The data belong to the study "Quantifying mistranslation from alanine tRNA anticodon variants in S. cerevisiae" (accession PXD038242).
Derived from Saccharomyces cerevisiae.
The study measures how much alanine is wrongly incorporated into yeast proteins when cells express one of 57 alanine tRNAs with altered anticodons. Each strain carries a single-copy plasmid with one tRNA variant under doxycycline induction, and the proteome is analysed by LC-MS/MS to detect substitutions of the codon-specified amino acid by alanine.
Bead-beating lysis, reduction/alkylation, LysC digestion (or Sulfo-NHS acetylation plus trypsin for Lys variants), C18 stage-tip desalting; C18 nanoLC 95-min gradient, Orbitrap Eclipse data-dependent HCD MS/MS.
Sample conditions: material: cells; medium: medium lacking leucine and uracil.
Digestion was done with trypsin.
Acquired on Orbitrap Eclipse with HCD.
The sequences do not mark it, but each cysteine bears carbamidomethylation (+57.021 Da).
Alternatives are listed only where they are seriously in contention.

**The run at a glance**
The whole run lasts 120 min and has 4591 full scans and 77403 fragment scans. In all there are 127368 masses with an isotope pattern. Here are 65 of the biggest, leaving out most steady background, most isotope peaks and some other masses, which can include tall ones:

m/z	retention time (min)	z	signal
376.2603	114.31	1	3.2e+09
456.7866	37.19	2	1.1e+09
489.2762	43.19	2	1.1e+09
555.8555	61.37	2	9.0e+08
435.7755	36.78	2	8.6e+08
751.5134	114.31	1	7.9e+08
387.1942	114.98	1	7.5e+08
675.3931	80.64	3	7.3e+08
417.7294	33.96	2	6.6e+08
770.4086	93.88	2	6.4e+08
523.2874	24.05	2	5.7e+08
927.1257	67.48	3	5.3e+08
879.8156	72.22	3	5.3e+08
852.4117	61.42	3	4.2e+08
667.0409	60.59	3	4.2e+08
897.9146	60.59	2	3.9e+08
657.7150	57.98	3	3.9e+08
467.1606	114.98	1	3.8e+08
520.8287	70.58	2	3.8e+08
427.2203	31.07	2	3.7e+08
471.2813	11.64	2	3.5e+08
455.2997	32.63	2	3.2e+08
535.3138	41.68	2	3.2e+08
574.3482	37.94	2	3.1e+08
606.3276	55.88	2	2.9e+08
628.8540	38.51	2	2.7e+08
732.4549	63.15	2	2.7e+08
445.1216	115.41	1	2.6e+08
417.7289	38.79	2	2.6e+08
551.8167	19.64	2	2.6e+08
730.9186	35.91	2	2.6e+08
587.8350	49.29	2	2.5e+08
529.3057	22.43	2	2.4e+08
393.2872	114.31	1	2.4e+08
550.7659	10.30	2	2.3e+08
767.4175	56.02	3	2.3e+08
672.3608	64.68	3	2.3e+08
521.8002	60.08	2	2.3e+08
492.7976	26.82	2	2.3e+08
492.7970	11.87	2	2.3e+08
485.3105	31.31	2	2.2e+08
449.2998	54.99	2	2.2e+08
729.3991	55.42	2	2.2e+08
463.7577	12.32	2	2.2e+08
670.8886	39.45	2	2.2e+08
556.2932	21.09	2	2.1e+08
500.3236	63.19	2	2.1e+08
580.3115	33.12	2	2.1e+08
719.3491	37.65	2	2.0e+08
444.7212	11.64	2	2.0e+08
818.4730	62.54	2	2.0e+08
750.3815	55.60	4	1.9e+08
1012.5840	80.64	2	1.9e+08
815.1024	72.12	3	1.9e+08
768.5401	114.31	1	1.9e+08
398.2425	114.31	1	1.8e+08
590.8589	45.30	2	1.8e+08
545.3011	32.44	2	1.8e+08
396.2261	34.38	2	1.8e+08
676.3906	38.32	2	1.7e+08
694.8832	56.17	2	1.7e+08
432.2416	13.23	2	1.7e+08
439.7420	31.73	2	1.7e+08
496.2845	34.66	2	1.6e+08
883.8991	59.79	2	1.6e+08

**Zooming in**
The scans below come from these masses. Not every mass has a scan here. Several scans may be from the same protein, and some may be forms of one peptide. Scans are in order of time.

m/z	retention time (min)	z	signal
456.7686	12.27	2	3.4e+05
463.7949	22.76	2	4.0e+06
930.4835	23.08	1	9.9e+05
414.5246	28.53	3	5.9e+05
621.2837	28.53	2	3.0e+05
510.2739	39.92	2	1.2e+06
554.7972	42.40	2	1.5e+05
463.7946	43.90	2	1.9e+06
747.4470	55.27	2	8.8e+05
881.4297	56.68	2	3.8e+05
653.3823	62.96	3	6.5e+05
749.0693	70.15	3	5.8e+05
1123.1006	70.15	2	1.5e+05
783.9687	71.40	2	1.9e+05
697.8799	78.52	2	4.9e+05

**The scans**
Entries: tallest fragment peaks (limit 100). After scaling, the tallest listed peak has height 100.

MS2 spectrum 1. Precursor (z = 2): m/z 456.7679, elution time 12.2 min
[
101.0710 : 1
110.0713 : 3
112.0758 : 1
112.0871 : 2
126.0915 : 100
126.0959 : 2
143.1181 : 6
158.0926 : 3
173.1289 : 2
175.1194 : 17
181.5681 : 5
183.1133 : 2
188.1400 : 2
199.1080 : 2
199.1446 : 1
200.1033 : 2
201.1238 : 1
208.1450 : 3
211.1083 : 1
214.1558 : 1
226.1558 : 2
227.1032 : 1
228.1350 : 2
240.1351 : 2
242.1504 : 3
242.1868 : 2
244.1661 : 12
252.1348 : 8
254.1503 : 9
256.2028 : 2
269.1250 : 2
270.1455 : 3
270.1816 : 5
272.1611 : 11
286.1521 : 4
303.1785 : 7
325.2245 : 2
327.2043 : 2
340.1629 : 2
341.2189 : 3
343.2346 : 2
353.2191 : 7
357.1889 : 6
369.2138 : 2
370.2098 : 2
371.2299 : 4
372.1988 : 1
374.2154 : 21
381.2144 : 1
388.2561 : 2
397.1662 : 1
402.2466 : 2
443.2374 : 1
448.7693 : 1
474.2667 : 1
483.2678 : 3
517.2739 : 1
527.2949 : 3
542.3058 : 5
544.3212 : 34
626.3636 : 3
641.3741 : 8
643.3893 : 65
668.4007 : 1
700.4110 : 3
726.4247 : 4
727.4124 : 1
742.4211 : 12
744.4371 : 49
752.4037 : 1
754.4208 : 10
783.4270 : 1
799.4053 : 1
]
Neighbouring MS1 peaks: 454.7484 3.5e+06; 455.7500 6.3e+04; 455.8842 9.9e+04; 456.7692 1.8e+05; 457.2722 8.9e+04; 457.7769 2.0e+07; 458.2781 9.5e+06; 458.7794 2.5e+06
Fragment annotation:
Q immonium: 101.07
R-NH3 immonium: 112.09
a2: 143.12
y1-NH3: 158.09
y1: 175.12
a3: 244.17
b3-H2O: 254.15
b3: 272.16
a4: 341.22
b4: 369.21
int QQL: 370.21
y4-NH3: 527.29
y4: 544.32
y5: 641.37
y6: 742.42
ID: IGTPQQLR
Match probability: 50%
Other possibilities: other 50%

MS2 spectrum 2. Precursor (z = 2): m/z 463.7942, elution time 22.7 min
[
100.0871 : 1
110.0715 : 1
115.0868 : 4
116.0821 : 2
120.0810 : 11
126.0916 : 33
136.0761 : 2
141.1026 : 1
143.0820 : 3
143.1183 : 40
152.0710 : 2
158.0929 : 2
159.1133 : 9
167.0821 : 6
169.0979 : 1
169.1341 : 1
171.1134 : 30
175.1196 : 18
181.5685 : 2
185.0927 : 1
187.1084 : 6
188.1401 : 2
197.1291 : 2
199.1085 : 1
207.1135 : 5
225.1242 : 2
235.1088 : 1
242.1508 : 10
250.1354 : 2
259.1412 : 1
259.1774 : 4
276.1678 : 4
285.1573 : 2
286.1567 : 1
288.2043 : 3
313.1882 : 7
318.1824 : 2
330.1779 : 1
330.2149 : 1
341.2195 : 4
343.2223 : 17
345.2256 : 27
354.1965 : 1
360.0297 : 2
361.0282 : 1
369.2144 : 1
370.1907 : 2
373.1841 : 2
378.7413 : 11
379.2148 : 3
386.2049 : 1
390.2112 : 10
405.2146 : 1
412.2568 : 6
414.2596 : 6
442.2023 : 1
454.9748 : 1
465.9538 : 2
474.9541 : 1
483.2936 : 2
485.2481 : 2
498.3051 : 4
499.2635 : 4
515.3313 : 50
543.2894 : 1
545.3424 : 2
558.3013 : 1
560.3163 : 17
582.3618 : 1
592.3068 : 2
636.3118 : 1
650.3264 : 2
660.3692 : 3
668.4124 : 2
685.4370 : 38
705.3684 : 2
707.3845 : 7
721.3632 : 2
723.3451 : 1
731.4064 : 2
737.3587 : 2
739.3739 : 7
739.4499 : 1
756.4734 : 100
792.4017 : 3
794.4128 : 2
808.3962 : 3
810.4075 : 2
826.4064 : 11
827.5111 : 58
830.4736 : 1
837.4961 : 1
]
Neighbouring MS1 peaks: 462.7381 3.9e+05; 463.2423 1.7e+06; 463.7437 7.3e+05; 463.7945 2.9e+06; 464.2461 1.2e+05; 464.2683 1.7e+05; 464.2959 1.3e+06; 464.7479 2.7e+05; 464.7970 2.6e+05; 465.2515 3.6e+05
Fragment annotation:
K(ac)-NH3 immonium: 126.09
a1: 143.12
y1-NH3: 158.09
int GL: 171.11
y1: 175.12
b2-NH3: 225.12
b2: 242.15
int GLN: 285.16
y2: 288.20
int LNI: 341.22
y6²⁺: 343.22
y7²⁺: 378.74
b4: 412.26
y4-NH3: 498.31
y4: 515.33
y6-NH3: 668.41
y6: 685.44
y7-NH3: 739.45
y7: 756.47
ID: K[Acetyl]AGLNIIR
Match probability: 90%

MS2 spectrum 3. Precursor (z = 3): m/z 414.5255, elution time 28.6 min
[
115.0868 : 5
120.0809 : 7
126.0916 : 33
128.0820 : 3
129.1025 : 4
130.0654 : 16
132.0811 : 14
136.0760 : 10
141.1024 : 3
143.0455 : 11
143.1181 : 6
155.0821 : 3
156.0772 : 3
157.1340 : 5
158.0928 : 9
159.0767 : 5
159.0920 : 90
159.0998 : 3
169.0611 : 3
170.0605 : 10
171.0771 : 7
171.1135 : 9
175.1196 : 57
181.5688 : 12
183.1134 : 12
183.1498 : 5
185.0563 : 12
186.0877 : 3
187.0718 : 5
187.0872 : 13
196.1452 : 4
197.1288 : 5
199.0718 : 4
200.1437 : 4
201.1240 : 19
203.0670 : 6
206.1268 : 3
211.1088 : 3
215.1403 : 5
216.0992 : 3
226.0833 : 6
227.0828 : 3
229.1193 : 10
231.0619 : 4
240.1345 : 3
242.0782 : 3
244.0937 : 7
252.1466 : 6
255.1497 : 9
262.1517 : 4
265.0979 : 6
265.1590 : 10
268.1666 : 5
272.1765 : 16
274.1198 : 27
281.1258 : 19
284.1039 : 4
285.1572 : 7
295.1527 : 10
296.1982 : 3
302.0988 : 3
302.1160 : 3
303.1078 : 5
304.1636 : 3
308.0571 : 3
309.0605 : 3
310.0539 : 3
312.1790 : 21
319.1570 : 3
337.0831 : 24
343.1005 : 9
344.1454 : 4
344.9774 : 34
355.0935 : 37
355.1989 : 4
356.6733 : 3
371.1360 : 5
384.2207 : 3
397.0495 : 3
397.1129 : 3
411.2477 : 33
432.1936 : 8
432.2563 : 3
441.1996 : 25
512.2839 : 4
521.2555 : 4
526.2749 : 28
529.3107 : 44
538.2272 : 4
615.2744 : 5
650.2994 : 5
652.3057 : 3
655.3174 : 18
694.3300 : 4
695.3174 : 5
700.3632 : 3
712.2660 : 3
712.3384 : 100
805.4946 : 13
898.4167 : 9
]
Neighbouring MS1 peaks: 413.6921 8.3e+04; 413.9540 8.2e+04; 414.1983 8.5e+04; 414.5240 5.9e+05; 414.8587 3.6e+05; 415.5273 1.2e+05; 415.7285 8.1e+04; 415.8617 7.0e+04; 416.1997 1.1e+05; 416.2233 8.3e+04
Fragment annotation:
y1-NH3: 158.09
int GE-CO: 159.08
W immonium: 159.09
int GE-H2O: 169.06
y1: 175.12
int GE: 187.07
a2: 201.12
int DD-CO: 203.07
y3²⁺: 206.13
b2-H2O: 211.11
b2: 229.12
int DD: 231.06
int DW-CO: 274.12
y2-NH3: 295.15
int GED: 302.10
int DW: 302.12
y2: 312.18
y5-H2O²⁺: 319.16
b3: 344.15
y6²⁺: 356.67
y3: 411.25
y7-NH3²⁺: 441.20
y4: 526.27
y5: 655.32
y6-H2O: 694.33
y6-NH3: 695.32
y6: 712.34
y7: 898.42
ID: LDDWGEDVHR
Match probability: 99%

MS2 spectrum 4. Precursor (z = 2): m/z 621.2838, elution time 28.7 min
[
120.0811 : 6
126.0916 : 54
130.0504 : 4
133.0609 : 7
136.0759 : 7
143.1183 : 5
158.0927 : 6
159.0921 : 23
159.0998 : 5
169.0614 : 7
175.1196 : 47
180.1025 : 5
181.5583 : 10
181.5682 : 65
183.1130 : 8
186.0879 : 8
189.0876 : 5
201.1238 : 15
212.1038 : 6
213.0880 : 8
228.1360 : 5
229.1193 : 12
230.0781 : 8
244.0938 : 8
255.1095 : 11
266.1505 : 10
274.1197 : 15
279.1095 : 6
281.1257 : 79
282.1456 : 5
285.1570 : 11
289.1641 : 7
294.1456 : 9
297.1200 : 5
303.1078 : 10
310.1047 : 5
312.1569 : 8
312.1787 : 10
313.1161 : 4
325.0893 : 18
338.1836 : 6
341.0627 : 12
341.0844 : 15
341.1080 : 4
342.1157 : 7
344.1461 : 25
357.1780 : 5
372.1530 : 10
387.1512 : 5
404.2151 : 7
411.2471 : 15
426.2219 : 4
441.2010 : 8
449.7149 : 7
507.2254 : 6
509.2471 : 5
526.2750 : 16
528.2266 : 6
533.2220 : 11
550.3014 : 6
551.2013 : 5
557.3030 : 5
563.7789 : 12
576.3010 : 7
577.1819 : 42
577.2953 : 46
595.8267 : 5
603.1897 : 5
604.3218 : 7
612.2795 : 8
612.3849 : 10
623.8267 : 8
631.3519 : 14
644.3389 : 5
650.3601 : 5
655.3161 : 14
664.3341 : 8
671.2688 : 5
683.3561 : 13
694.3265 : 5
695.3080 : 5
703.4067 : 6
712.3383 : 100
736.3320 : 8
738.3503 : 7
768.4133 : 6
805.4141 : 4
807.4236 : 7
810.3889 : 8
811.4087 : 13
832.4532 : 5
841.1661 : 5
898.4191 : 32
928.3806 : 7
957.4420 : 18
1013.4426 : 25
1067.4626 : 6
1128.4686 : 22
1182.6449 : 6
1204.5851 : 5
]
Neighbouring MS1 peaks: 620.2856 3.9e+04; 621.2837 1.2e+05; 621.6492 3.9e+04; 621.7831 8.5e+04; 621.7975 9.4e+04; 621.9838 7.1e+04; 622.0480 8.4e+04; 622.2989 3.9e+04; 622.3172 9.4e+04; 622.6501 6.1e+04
Same neutral mass as scan 3, at another charge and at about the same time. The peaks in common include scan 3's b3, y1, y2, y3, y4, y5, y6 and y7.
Fragment annotation:
y1-NH3: 158.09
W immonium: 159.09
y1: 175.12
a2: 201.12
b2: 229.12
y2: 312.18
b3: 344.15
y3: 411.25
y7-NH3²⁺: 441.20
y7²⁺: 449.71
y8²⁺: 507.23
y4-NH3: 509.25
y4: 526.28
parent-H2O²⁺: 612.28
y5: 655.32
y6-H2O: 694.33
y6-NH3: 695.31
y6: 712.34
y7: 898.42
y8: 1013.44
y9: 1128.47
ID: LDDWGEDVHR
Match probability: 99%

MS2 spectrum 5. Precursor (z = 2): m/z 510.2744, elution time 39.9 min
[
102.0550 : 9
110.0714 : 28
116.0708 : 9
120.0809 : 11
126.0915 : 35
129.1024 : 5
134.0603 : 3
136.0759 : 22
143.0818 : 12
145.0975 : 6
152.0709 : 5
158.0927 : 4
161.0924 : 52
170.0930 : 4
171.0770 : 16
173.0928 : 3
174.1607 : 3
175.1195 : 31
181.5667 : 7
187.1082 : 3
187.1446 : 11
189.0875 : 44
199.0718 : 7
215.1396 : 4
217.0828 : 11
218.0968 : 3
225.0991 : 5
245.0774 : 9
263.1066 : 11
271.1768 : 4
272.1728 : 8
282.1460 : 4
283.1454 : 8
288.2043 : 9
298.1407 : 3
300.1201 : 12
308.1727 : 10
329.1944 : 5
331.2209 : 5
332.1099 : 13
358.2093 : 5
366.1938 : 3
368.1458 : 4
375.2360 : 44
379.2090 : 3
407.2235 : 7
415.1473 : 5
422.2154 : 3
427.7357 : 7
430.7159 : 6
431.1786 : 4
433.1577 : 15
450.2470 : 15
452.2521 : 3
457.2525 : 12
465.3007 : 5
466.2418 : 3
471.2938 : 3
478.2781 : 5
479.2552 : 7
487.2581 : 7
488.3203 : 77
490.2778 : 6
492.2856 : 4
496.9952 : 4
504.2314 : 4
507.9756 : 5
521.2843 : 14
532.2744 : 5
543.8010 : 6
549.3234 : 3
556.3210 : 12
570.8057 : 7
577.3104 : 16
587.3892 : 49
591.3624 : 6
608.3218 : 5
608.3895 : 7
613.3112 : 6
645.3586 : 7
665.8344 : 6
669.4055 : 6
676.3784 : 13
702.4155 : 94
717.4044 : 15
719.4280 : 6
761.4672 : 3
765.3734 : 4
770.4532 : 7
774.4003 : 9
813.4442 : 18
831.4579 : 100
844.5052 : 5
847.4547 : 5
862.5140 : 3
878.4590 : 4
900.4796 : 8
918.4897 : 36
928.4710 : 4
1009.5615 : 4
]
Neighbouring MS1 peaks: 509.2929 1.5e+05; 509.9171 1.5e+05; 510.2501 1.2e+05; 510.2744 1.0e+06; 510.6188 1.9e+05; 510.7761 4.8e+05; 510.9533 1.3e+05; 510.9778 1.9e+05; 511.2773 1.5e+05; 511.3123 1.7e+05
Fragment annotation:
E immonium: 102.06
y1-NH3: 158.09
a2: 161.09
b2-H2O: 171.08
y1: 175.12
b2: 189.09
int SE-H2O: 199.07
int SE: 217.08
int ED: 245.08
y2-NH3: 271.18
y2: 288.20
b3-H2O: 300.12
int SED: 332.11
y3-NH3: 358.21
y3: 375.24
y7-H2O²⁺: 407.22
b4-H2O: 415.15
int SEDV: 431.18
b4: 433.16
y4-NH3: 471.29
y4: 488.32
y5: 587.39
y6: 702.42
y7-H2O: 813.44
y7: 831.46
y8-H2O: 900.48
y8: 918.49
ID: TSEDVLSIR
Match probability: 99%

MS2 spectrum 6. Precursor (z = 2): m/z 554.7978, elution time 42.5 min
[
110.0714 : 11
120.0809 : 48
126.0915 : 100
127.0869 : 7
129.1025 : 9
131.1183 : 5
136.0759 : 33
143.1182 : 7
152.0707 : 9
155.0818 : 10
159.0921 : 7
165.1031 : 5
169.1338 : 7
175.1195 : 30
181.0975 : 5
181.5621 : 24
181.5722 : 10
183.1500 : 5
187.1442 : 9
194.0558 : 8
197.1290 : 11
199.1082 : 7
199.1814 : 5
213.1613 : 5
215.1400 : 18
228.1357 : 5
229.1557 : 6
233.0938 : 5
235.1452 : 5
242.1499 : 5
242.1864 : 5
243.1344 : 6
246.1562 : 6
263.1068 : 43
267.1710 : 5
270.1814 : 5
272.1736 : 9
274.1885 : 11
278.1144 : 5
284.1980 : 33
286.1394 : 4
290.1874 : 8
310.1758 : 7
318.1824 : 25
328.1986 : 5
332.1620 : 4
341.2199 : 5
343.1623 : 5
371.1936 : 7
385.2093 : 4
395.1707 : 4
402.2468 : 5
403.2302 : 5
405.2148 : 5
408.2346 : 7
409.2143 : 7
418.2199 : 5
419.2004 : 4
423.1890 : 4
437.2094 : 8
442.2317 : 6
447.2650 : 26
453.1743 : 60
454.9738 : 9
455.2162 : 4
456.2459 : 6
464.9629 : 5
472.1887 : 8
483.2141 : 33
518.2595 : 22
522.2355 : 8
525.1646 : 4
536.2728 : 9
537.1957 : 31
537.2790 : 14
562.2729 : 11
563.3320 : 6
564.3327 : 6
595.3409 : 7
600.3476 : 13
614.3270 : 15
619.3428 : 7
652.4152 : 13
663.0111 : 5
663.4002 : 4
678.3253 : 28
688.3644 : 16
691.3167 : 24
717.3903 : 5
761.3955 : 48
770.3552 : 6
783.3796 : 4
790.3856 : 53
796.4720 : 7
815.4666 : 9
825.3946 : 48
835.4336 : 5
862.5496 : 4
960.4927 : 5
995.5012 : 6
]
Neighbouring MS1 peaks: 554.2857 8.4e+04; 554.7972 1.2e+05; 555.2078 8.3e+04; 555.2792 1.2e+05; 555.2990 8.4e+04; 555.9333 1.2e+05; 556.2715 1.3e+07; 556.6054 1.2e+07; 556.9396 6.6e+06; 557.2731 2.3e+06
Fragment annotation:
F immonium: 120.08
K(ac)-NH3 immonium: 126.09
K(ac) immonium: 143.12
y1: 175.12
y2: 246.16
b2-NH3: 267.17
b2: 284.20
y4: 522.24
y6-CH4SO: 614.33
y6: 678.33
y7-CH4SO: 761.40
y7: 825.39
y8: 995.50
ID: LK[Acetyl]FGVEM[Oxidation]AR
Match probability: 99%

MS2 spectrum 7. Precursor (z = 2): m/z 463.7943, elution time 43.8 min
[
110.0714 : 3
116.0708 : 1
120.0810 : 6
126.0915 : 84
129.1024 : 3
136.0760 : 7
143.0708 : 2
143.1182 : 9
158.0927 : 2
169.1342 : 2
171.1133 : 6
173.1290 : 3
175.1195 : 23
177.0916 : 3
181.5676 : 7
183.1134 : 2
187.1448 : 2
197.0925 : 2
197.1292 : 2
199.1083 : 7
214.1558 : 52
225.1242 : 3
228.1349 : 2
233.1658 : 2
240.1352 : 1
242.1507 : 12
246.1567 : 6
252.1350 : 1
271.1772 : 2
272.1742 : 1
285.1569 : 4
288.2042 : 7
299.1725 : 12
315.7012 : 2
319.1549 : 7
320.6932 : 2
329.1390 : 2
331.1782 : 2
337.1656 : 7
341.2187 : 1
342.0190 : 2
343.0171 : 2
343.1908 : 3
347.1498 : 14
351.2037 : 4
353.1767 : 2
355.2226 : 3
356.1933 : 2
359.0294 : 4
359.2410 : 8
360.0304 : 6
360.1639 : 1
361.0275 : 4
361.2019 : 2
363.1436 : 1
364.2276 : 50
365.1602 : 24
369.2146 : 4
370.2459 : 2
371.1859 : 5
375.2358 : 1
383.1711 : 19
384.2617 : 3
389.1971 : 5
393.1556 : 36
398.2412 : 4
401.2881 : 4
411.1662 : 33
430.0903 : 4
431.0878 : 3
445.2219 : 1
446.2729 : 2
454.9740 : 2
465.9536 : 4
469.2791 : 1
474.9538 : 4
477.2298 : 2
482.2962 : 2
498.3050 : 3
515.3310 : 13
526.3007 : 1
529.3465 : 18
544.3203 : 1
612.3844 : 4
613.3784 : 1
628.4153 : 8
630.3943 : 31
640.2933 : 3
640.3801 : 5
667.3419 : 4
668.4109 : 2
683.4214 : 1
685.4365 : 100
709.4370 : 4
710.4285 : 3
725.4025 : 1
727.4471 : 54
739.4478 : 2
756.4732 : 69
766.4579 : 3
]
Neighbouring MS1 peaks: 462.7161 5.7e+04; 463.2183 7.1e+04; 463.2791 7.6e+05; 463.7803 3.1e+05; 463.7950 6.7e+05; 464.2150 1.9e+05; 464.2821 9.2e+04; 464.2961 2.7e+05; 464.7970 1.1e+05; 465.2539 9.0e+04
The same precursor as scan 2, but 21 min later. Recurring here: scan 2's b2, y1, y2, y4, y6 and y7.
Fragment annotation:
K(ac)-NH3 immonium: 126.09
a1: 143.12
y1-NH3: 158.09
y1: 175.12
a2: 214.16
b2-NH3: 225.12
b2: 242.15
a3: 271.18
int GLN: 285.16
y2: 288.20
b3: 299.17
int LNI: 341.22
int AGLN: 356.19
y3-NH3: 384.26
int GLNI: 398.24
y3: 401.29
y4-NH3: 498.31
y4: 515.33
b5: 526.30
y5: 628.42
y6-NH3: 668.41
y6: 685.44
y7-NH3: 739.45
y7: 756.47
ID: K[Acetyl]AGLNIIR
Match probability: 95%

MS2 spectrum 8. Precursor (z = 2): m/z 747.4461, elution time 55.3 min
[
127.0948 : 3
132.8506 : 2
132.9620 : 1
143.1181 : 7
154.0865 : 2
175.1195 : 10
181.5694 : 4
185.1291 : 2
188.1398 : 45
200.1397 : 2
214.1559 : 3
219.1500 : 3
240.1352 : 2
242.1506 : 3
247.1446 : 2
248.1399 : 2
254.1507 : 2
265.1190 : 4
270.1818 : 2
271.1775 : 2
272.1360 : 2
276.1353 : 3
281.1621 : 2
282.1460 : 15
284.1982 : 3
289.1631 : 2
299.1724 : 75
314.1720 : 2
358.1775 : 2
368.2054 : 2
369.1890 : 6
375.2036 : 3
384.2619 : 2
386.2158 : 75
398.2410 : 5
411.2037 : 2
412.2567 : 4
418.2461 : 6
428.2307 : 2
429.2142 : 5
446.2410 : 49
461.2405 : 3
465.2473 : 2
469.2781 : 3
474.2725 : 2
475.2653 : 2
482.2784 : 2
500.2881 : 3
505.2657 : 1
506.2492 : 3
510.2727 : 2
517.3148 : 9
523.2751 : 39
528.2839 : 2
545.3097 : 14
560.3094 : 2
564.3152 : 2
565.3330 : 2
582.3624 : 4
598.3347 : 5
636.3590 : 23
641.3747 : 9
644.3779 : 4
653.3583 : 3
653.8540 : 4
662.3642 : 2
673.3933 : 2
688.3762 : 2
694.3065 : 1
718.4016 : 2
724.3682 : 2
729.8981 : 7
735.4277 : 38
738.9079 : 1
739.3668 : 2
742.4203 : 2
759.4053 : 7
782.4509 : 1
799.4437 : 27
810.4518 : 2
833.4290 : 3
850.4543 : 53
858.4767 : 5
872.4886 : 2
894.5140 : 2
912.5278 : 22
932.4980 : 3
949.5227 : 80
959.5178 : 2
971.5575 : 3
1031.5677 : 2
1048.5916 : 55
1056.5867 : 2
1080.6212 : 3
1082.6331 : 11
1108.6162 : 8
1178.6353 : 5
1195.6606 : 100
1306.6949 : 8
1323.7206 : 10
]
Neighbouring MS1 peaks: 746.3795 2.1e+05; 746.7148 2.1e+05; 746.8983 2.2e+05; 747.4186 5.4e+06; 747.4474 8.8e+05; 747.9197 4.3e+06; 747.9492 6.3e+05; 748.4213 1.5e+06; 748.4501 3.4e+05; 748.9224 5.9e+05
Fragment annotation:
K(ac) immonium: 143.12
y1: 175.12
b2: 185.13
a3: 271.18
b3-H2O: 281.16
b3-NH3: 282.15
b3: 299.17
a4: 384.26
int NLK[Acetyl]: 398.24
b4: 412.26
int ANLK[Acetyl]: 469.28
b5-NH3: 565.33
b5: 582.36
y5: 641.37
y6: 742.42
y7: 799.44
y8-H2O: 894.51
y8: 912.53
y9: 1082.63
ID: LANLK[Acetyl]IGTPQQLR
Match probability: 99%

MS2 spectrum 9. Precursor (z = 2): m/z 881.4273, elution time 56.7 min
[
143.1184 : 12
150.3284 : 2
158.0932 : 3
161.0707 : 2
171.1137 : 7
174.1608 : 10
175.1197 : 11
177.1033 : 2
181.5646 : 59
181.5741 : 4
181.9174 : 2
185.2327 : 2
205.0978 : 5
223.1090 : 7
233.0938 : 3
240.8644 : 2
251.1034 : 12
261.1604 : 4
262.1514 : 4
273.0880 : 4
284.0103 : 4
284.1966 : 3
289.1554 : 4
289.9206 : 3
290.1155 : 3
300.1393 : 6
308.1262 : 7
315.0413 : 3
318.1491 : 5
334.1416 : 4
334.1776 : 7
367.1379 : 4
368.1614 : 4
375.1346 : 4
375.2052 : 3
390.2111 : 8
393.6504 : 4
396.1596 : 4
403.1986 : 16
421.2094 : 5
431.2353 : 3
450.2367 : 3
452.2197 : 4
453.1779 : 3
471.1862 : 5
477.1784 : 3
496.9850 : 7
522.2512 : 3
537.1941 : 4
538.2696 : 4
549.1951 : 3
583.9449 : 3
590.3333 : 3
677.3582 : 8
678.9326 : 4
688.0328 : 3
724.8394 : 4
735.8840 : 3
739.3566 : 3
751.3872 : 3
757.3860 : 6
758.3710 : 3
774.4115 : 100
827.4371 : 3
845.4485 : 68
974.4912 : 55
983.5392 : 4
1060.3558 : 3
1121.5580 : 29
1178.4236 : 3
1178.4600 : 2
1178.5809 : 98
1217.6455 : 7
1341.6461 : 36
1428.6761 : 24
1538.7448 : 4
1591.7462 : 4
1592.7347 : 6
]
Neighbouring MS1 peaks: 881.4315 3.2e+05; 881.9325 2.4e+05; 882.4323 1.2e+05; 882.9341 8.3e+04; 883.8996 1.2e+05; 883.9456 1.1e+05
Fragment annotation:
a2: 143.12
y1-NH3: 158.09
b2: 171.11
y1: 175.12
int GF-CO: 177.10
int GF: 205.10
int YS-CO: 223.11
int YS-H2O: 233.09
int YS: 251.10
y2: 262.15
int SYG-H2O: 290.12
int SYG: 308.13
int GFE: 334.14
b3: 334.18
int YGF: 368.16
y3: 390.21
b4-H2O: 403.20
b4: 421.21
int YSYG: 471.19
y6: 677.36
y7-NH3: 757.39
y7: 774.41
y8-H2O: 827.44
y8: 845.45
y9: 974.49
y10: 1121.56
y11: 1178.58
y12: 1341.65
y13: 1428.68
y14: 1591.75
ID: GIYSYGFEAPSSIQSR
Match probability: 99%

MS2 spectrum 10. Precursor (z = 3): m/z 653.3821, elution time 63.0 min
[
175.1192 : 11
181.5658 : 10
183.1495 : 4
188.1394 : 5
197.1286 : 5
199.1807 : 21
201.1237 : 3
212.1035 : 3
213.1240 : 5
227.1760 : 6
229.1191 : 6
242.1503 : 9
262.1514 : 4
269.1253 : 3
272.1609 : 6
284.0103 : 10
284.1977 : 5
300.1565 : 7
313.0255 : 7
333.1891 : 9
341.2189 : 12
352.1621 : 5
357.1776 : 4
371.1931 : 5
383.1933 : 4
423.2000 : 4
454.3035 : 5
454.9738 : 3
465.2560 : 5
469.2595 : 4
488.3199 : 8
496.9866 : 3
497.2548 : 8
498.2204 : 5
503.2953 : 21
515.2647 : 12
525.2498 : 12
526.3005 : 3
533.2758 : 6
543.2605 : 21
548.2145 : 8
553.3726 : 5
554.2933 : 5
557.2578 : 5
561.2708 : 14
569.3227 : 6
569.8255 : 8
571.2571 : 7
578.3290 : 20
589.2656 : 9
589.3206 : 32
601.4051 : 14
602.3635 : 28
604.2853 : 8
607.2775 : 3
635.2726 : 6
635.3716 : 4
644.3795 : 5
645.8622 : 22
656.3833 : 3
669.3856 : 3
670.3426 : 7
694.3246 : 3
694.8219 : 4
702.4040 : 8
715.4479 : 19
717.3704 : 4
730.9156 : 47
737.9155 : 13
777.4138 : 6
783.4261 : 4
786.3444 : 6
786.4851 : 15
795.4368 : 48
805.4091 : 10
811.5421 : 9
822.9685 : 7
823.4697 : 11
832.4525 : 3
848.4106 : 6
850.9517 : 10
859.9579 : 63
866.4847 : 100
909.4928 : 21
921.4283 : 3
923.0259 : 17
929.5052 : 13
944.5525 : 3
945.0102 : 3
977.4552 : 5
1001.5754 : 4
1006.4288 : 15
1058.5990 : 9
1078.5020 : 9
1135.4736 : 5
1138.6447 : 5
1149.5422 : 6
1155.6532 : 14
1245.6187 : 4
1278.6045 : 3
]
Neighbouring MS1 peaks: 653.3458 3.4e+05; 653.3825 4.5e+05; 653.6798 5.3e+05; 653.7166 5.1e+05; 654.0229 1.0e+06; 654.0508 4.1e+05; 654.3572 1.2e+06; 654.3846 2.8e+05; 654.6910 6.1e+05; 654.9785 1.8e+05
Fragment annotation:
y1: 175.12
a2: 199.18
b2: 227.18
y4: 488.32
y10-H2O²⁺: 569.32
y10-H2O²⁺ iso1: 569.83
y10²⁺: 578.33
y5: 601.41
y11²⁺: 656.38
y12²⁺: 737.92
y7: 811.54
y13²⁺: 822.97
y13²⁺ iso1: 823.47
y14²⁺: 866.48
y15²⁺: 923.03
y9: 1058.60
y10: 1155.65
ID: LLSK[Acetyl]YRPSCPIILVTR
Match probability: 99%

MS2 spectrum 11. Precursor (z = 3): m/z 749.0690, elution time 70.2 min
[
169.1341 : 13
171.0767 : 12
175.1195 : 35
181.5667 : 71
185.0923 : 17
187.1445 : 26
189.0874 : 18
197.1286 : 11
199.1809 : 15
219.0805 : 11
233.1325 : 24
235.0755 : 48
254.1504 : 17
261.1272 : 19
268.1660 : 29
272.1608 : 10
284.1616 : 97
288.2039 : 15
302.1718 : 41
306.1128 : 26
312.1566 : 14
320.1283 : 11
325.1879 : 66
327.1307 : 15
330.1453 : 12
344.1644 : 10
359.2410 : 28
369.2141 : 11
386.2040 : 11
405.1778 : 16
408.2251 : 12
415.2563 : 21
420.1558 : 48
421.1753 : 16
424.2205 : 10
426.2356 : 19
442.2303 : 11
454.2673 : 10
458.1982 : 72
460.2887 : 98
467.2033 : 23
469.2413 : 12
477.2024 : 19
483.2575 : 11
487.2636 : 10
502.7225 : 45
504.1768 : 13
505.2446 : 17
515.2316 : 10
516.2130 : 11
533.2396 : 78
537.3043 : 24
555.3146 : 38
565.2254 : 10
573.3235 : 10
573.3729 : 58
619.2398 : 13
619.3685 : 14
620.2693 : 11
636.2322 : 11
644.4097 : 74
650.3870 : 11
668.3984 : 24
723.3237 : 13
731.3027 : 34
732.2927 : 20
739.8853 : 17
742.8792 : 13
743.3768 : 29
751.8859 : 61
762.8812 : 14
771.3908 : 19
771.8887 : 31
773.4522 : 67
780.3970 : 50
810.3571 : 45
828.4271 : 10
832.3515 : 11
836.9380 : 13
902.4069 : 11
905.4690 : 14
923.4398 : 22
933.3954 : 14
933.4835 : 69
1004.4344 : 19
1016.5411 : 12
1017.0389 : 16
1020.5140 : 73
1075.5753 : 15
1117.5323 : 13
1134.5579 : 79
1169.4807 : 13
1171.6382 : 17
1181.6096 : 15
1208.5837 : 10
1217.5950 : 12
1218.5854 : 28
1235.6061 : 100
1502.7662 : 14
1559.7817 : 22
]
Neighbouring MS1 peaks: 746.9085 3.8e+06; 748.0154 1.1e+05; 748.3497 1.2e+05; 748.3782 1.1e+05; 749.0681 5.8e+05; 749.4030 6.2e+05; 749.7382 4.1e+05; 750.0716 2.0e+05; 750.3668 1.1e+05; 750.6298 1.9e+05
Fragment annotation:
b2-H2O: 171.08
y1: 175.12
b2: 189.09
int K[Acetyl]T-H2O: 254.15
int PK[Acetyl]: 268.17
int K[Acetyl]T: 272.16
b3-H2O: 284.16
y2: 288.20
b3: 302.17
int GPK[Acetyl]: 325.19
y3: 359.24
int PK[Acetyl]T: 369.21
int K[Acetyl]TN: 386.20
b4: 415.26
int GPK[Acetyl]T: 426.24
b5-H2O: 454.27
y4: 460.29
int PK[Acetyl]TN: 483.26
b6-H2O: 555.31
b6: 573.32
y5: 573.37
y6: 644.41
b7-H2O: 668.40
y13-H2O²⁺: 742.88
y13²⁺: 751.89
y14-H2O²⁺: 771.39
y14-NH3²⁺: 771.89
y7: 773.45
y14²⁺: 780.40
y15-NH3²⁺: 828.43
y15²⁺: 836.94
y8: 933.48
y9: 1020.51
y10-NH3: 1117.53
y10: 1134.56
y11-H2O: 1217.60
y11-NH3: 1218.59
y11: 1235.61
y13: 1502.77
y14: 1559.78
ID: TSIIGTIGPK[Acetyl]TNSCEAITALR
Match probability: 99%

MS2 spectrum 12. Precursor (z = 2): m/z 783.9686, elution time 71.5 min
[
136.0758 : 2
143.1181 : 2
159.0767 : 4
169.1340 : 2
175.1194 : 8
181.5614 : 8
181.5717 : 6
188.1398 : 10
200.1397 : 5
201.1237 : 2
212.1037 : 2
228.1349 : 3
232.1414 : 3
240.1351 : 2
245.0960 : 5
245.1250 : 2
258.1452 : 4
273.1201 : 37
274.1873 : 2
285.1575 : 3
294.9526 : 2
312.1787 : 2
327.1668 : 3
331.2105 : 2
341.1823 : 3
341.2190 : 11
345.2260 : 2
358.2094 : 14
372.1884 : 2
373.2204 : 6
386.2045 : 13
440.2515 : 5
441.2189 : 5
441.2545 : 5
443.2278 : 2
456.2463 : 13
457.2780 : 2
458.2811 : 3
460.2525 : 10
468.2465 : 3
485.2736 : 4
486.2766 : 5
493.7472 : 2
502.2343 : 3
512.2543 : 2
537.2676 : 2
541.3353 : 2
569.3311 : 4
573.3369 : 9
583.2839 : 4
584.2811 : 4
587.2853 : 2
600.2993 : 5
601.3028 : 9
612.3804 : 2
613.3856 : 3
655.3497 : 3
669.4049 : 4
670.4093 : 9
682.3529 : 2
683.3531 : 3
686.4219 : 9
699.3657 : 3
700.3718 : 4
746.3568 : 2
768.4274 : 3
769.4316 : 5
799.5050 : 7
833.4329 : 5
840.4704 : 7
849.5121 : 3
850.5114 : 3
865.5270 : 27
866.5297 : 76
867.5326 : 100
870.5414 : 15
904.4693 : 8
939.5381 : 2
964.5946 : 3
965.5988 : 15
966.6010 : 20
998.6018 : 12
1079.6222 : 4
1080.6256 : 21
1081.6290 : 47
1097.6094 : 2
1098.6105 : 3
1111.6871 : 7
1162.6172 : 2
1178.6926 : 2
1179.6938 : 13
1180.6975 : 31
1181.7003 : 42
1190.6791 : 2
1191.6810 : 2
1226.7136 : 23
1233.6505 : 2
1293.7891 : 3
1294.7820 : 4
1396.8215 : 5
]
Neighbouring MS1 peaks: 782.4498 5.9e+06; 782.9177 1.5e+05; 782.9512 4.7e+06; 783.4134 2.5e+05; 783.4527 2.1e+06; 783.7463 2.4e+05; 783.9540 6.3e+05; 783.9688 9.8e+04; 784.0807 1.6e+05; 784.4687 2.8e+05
Fragment annotation:
a1: 143.12
y1: 175.12
b2: 341.22
y3: 373.22
b7²⁺: 441.25
y4-NH3: 443.23
b3: 456.25
y4: 460.25
a4: 541.34
b4: 569.33
y5: 573.34
y6: 686.42
b6: 768.43
y7: 799.51
y8: 870.54
y9: 998.60
y10: 1111.69
y11: 1226.71
y12: 1396.82
ID: K[Acetyl]K[Acetyl]DLQALILSPTR
Match probability: 90%

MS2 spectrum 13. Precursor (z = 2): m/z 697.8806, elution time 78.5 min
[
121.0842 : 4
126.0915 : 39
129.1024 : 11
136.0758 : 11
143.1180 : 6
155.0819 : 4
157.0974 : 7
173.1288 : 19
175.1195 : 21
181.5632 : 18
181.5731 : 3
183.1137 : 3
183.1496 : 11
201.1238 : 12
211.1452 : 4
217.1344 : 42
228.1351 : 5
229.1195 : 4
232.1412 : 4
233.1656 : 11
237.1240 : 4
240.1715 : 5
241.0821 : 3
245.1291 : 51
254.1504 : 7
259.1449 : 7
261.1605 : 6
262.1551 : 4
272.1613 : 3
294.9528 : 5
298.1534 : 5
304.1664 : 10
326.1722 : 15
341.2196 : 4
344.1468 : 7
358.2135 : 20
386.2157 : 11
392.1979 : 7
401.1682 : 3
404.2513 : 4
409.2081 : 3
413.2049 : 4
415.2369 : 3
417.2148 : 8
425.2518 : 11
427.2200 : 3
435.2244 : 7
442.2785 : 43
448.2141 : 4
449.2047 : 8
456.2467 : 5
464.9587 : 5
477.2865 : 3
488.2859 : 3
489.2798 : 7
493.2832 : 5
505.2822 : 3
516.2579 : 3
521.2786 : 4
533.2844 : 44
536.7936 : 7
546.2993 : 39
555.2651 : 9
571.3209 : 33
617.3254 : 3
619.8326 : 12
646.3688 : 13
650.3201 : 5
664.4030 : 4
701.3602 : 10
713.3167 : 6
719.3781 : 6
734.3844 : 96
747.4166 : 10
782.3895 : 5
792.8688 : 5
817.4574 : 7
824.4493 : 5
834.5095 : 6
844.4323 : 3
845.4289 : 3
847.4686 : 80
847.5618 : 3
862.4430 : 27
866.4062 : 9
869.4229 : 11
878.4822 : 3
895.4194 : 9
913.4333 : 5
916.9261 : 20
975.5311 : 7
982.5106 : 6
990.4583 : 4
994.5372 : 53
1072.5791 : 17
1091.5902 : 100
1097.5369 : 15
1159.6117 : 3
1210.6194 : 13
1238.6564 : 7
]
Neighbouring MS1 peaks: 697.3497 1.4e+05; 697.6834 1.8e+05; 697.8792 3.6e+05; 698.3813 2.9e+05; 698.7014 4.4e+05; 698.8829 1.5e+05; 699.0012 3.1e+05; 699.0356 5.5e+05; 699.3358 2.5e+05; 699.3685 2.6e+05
Fragment annotation:
K(ac)-NH3 immonium: 126.09
a2: 129.10
Y immonium: 136.08
K(ac) immonium: 143.12
b2: 157.10
y1: 175.12
int FP-CO: 217.13
int FL-CO: 233.17
int FP: 245.13
int FL: 261.16
b3: 304.17
int PFL: 358.21
int FPF: 392.20
y6-H2O²⁺: 415.24
y3-NH3: 425.25
y3: 442.28
int FPFL: 505.28
int PFLY: 521.28
y8²⁺: 546.30
y4: 571.32
y9²⁺: 619.83
int PFLYE: 650.32
y5: 734.38
y6: 847.47
y7: 994.54
y8: 1091.59
y9: 1238.66
ID: GVFPFLYEPK[Acetyl]R
Match probability: 99%

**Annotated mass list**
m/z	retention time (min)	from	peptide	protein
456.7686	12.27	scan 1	IGTPQQLR (uncertain)	PYK2, if the peptide is right
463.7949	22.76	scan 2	K[Acetyl]AGLNIIR	PYK2
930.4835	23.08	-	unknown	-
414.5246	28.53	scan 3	LDDWGEDVHR	PYK2
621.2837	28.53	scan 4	LDDWGEDVHR	PYK2
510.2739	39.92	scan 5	TSEDVLSIR	PYK2
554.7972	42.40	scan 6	LK[Acetyl]FGVEM[Oxidation]AR	PYK2
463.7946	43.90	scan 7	K[Acetyl]AGLNIIR	PYK2
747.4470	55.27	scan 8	LANLK[Acetyl]IGTPQQLR	PYK2
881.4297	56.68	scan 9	GIYSYGFEAPSSIQSR	FAL1
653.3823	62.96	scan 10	LLSK[Acetyl]YRPSCPIILVTR	PYK2
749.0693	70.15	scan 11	TSIIGTIGPK[Acetyl]TNSCEAITALR	PYK2
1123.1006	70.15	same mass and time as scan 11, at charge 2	TSIIGTIGPK[Acetyl]TNSCEAITALR	PYK2
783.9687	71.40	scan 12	K[Acetyl]K[Acetyl]DLQALILSPTR	FAL1
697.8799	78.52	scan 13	GVFPFLYEPK[Acetyl]R	PYK2

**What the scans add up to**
- Scans 2, 3, 4, 5, 6, 7, 8, 10, 11 and 13: 8 peptides of Pyruvate kinase 2 (PYK2, P52489). These scans cover residues 9-21, 23-51, 219-227, 412-427, 440-460 and 462-470 of its 506 residues. Scan 1 may belong here too.
- Scans 9 and 12: 2 peptides of ATP-dependent RNA helicase FAL1 (FAL1, Q12099). These scans cover residues 37-52 and 89-101 of its 399 residues.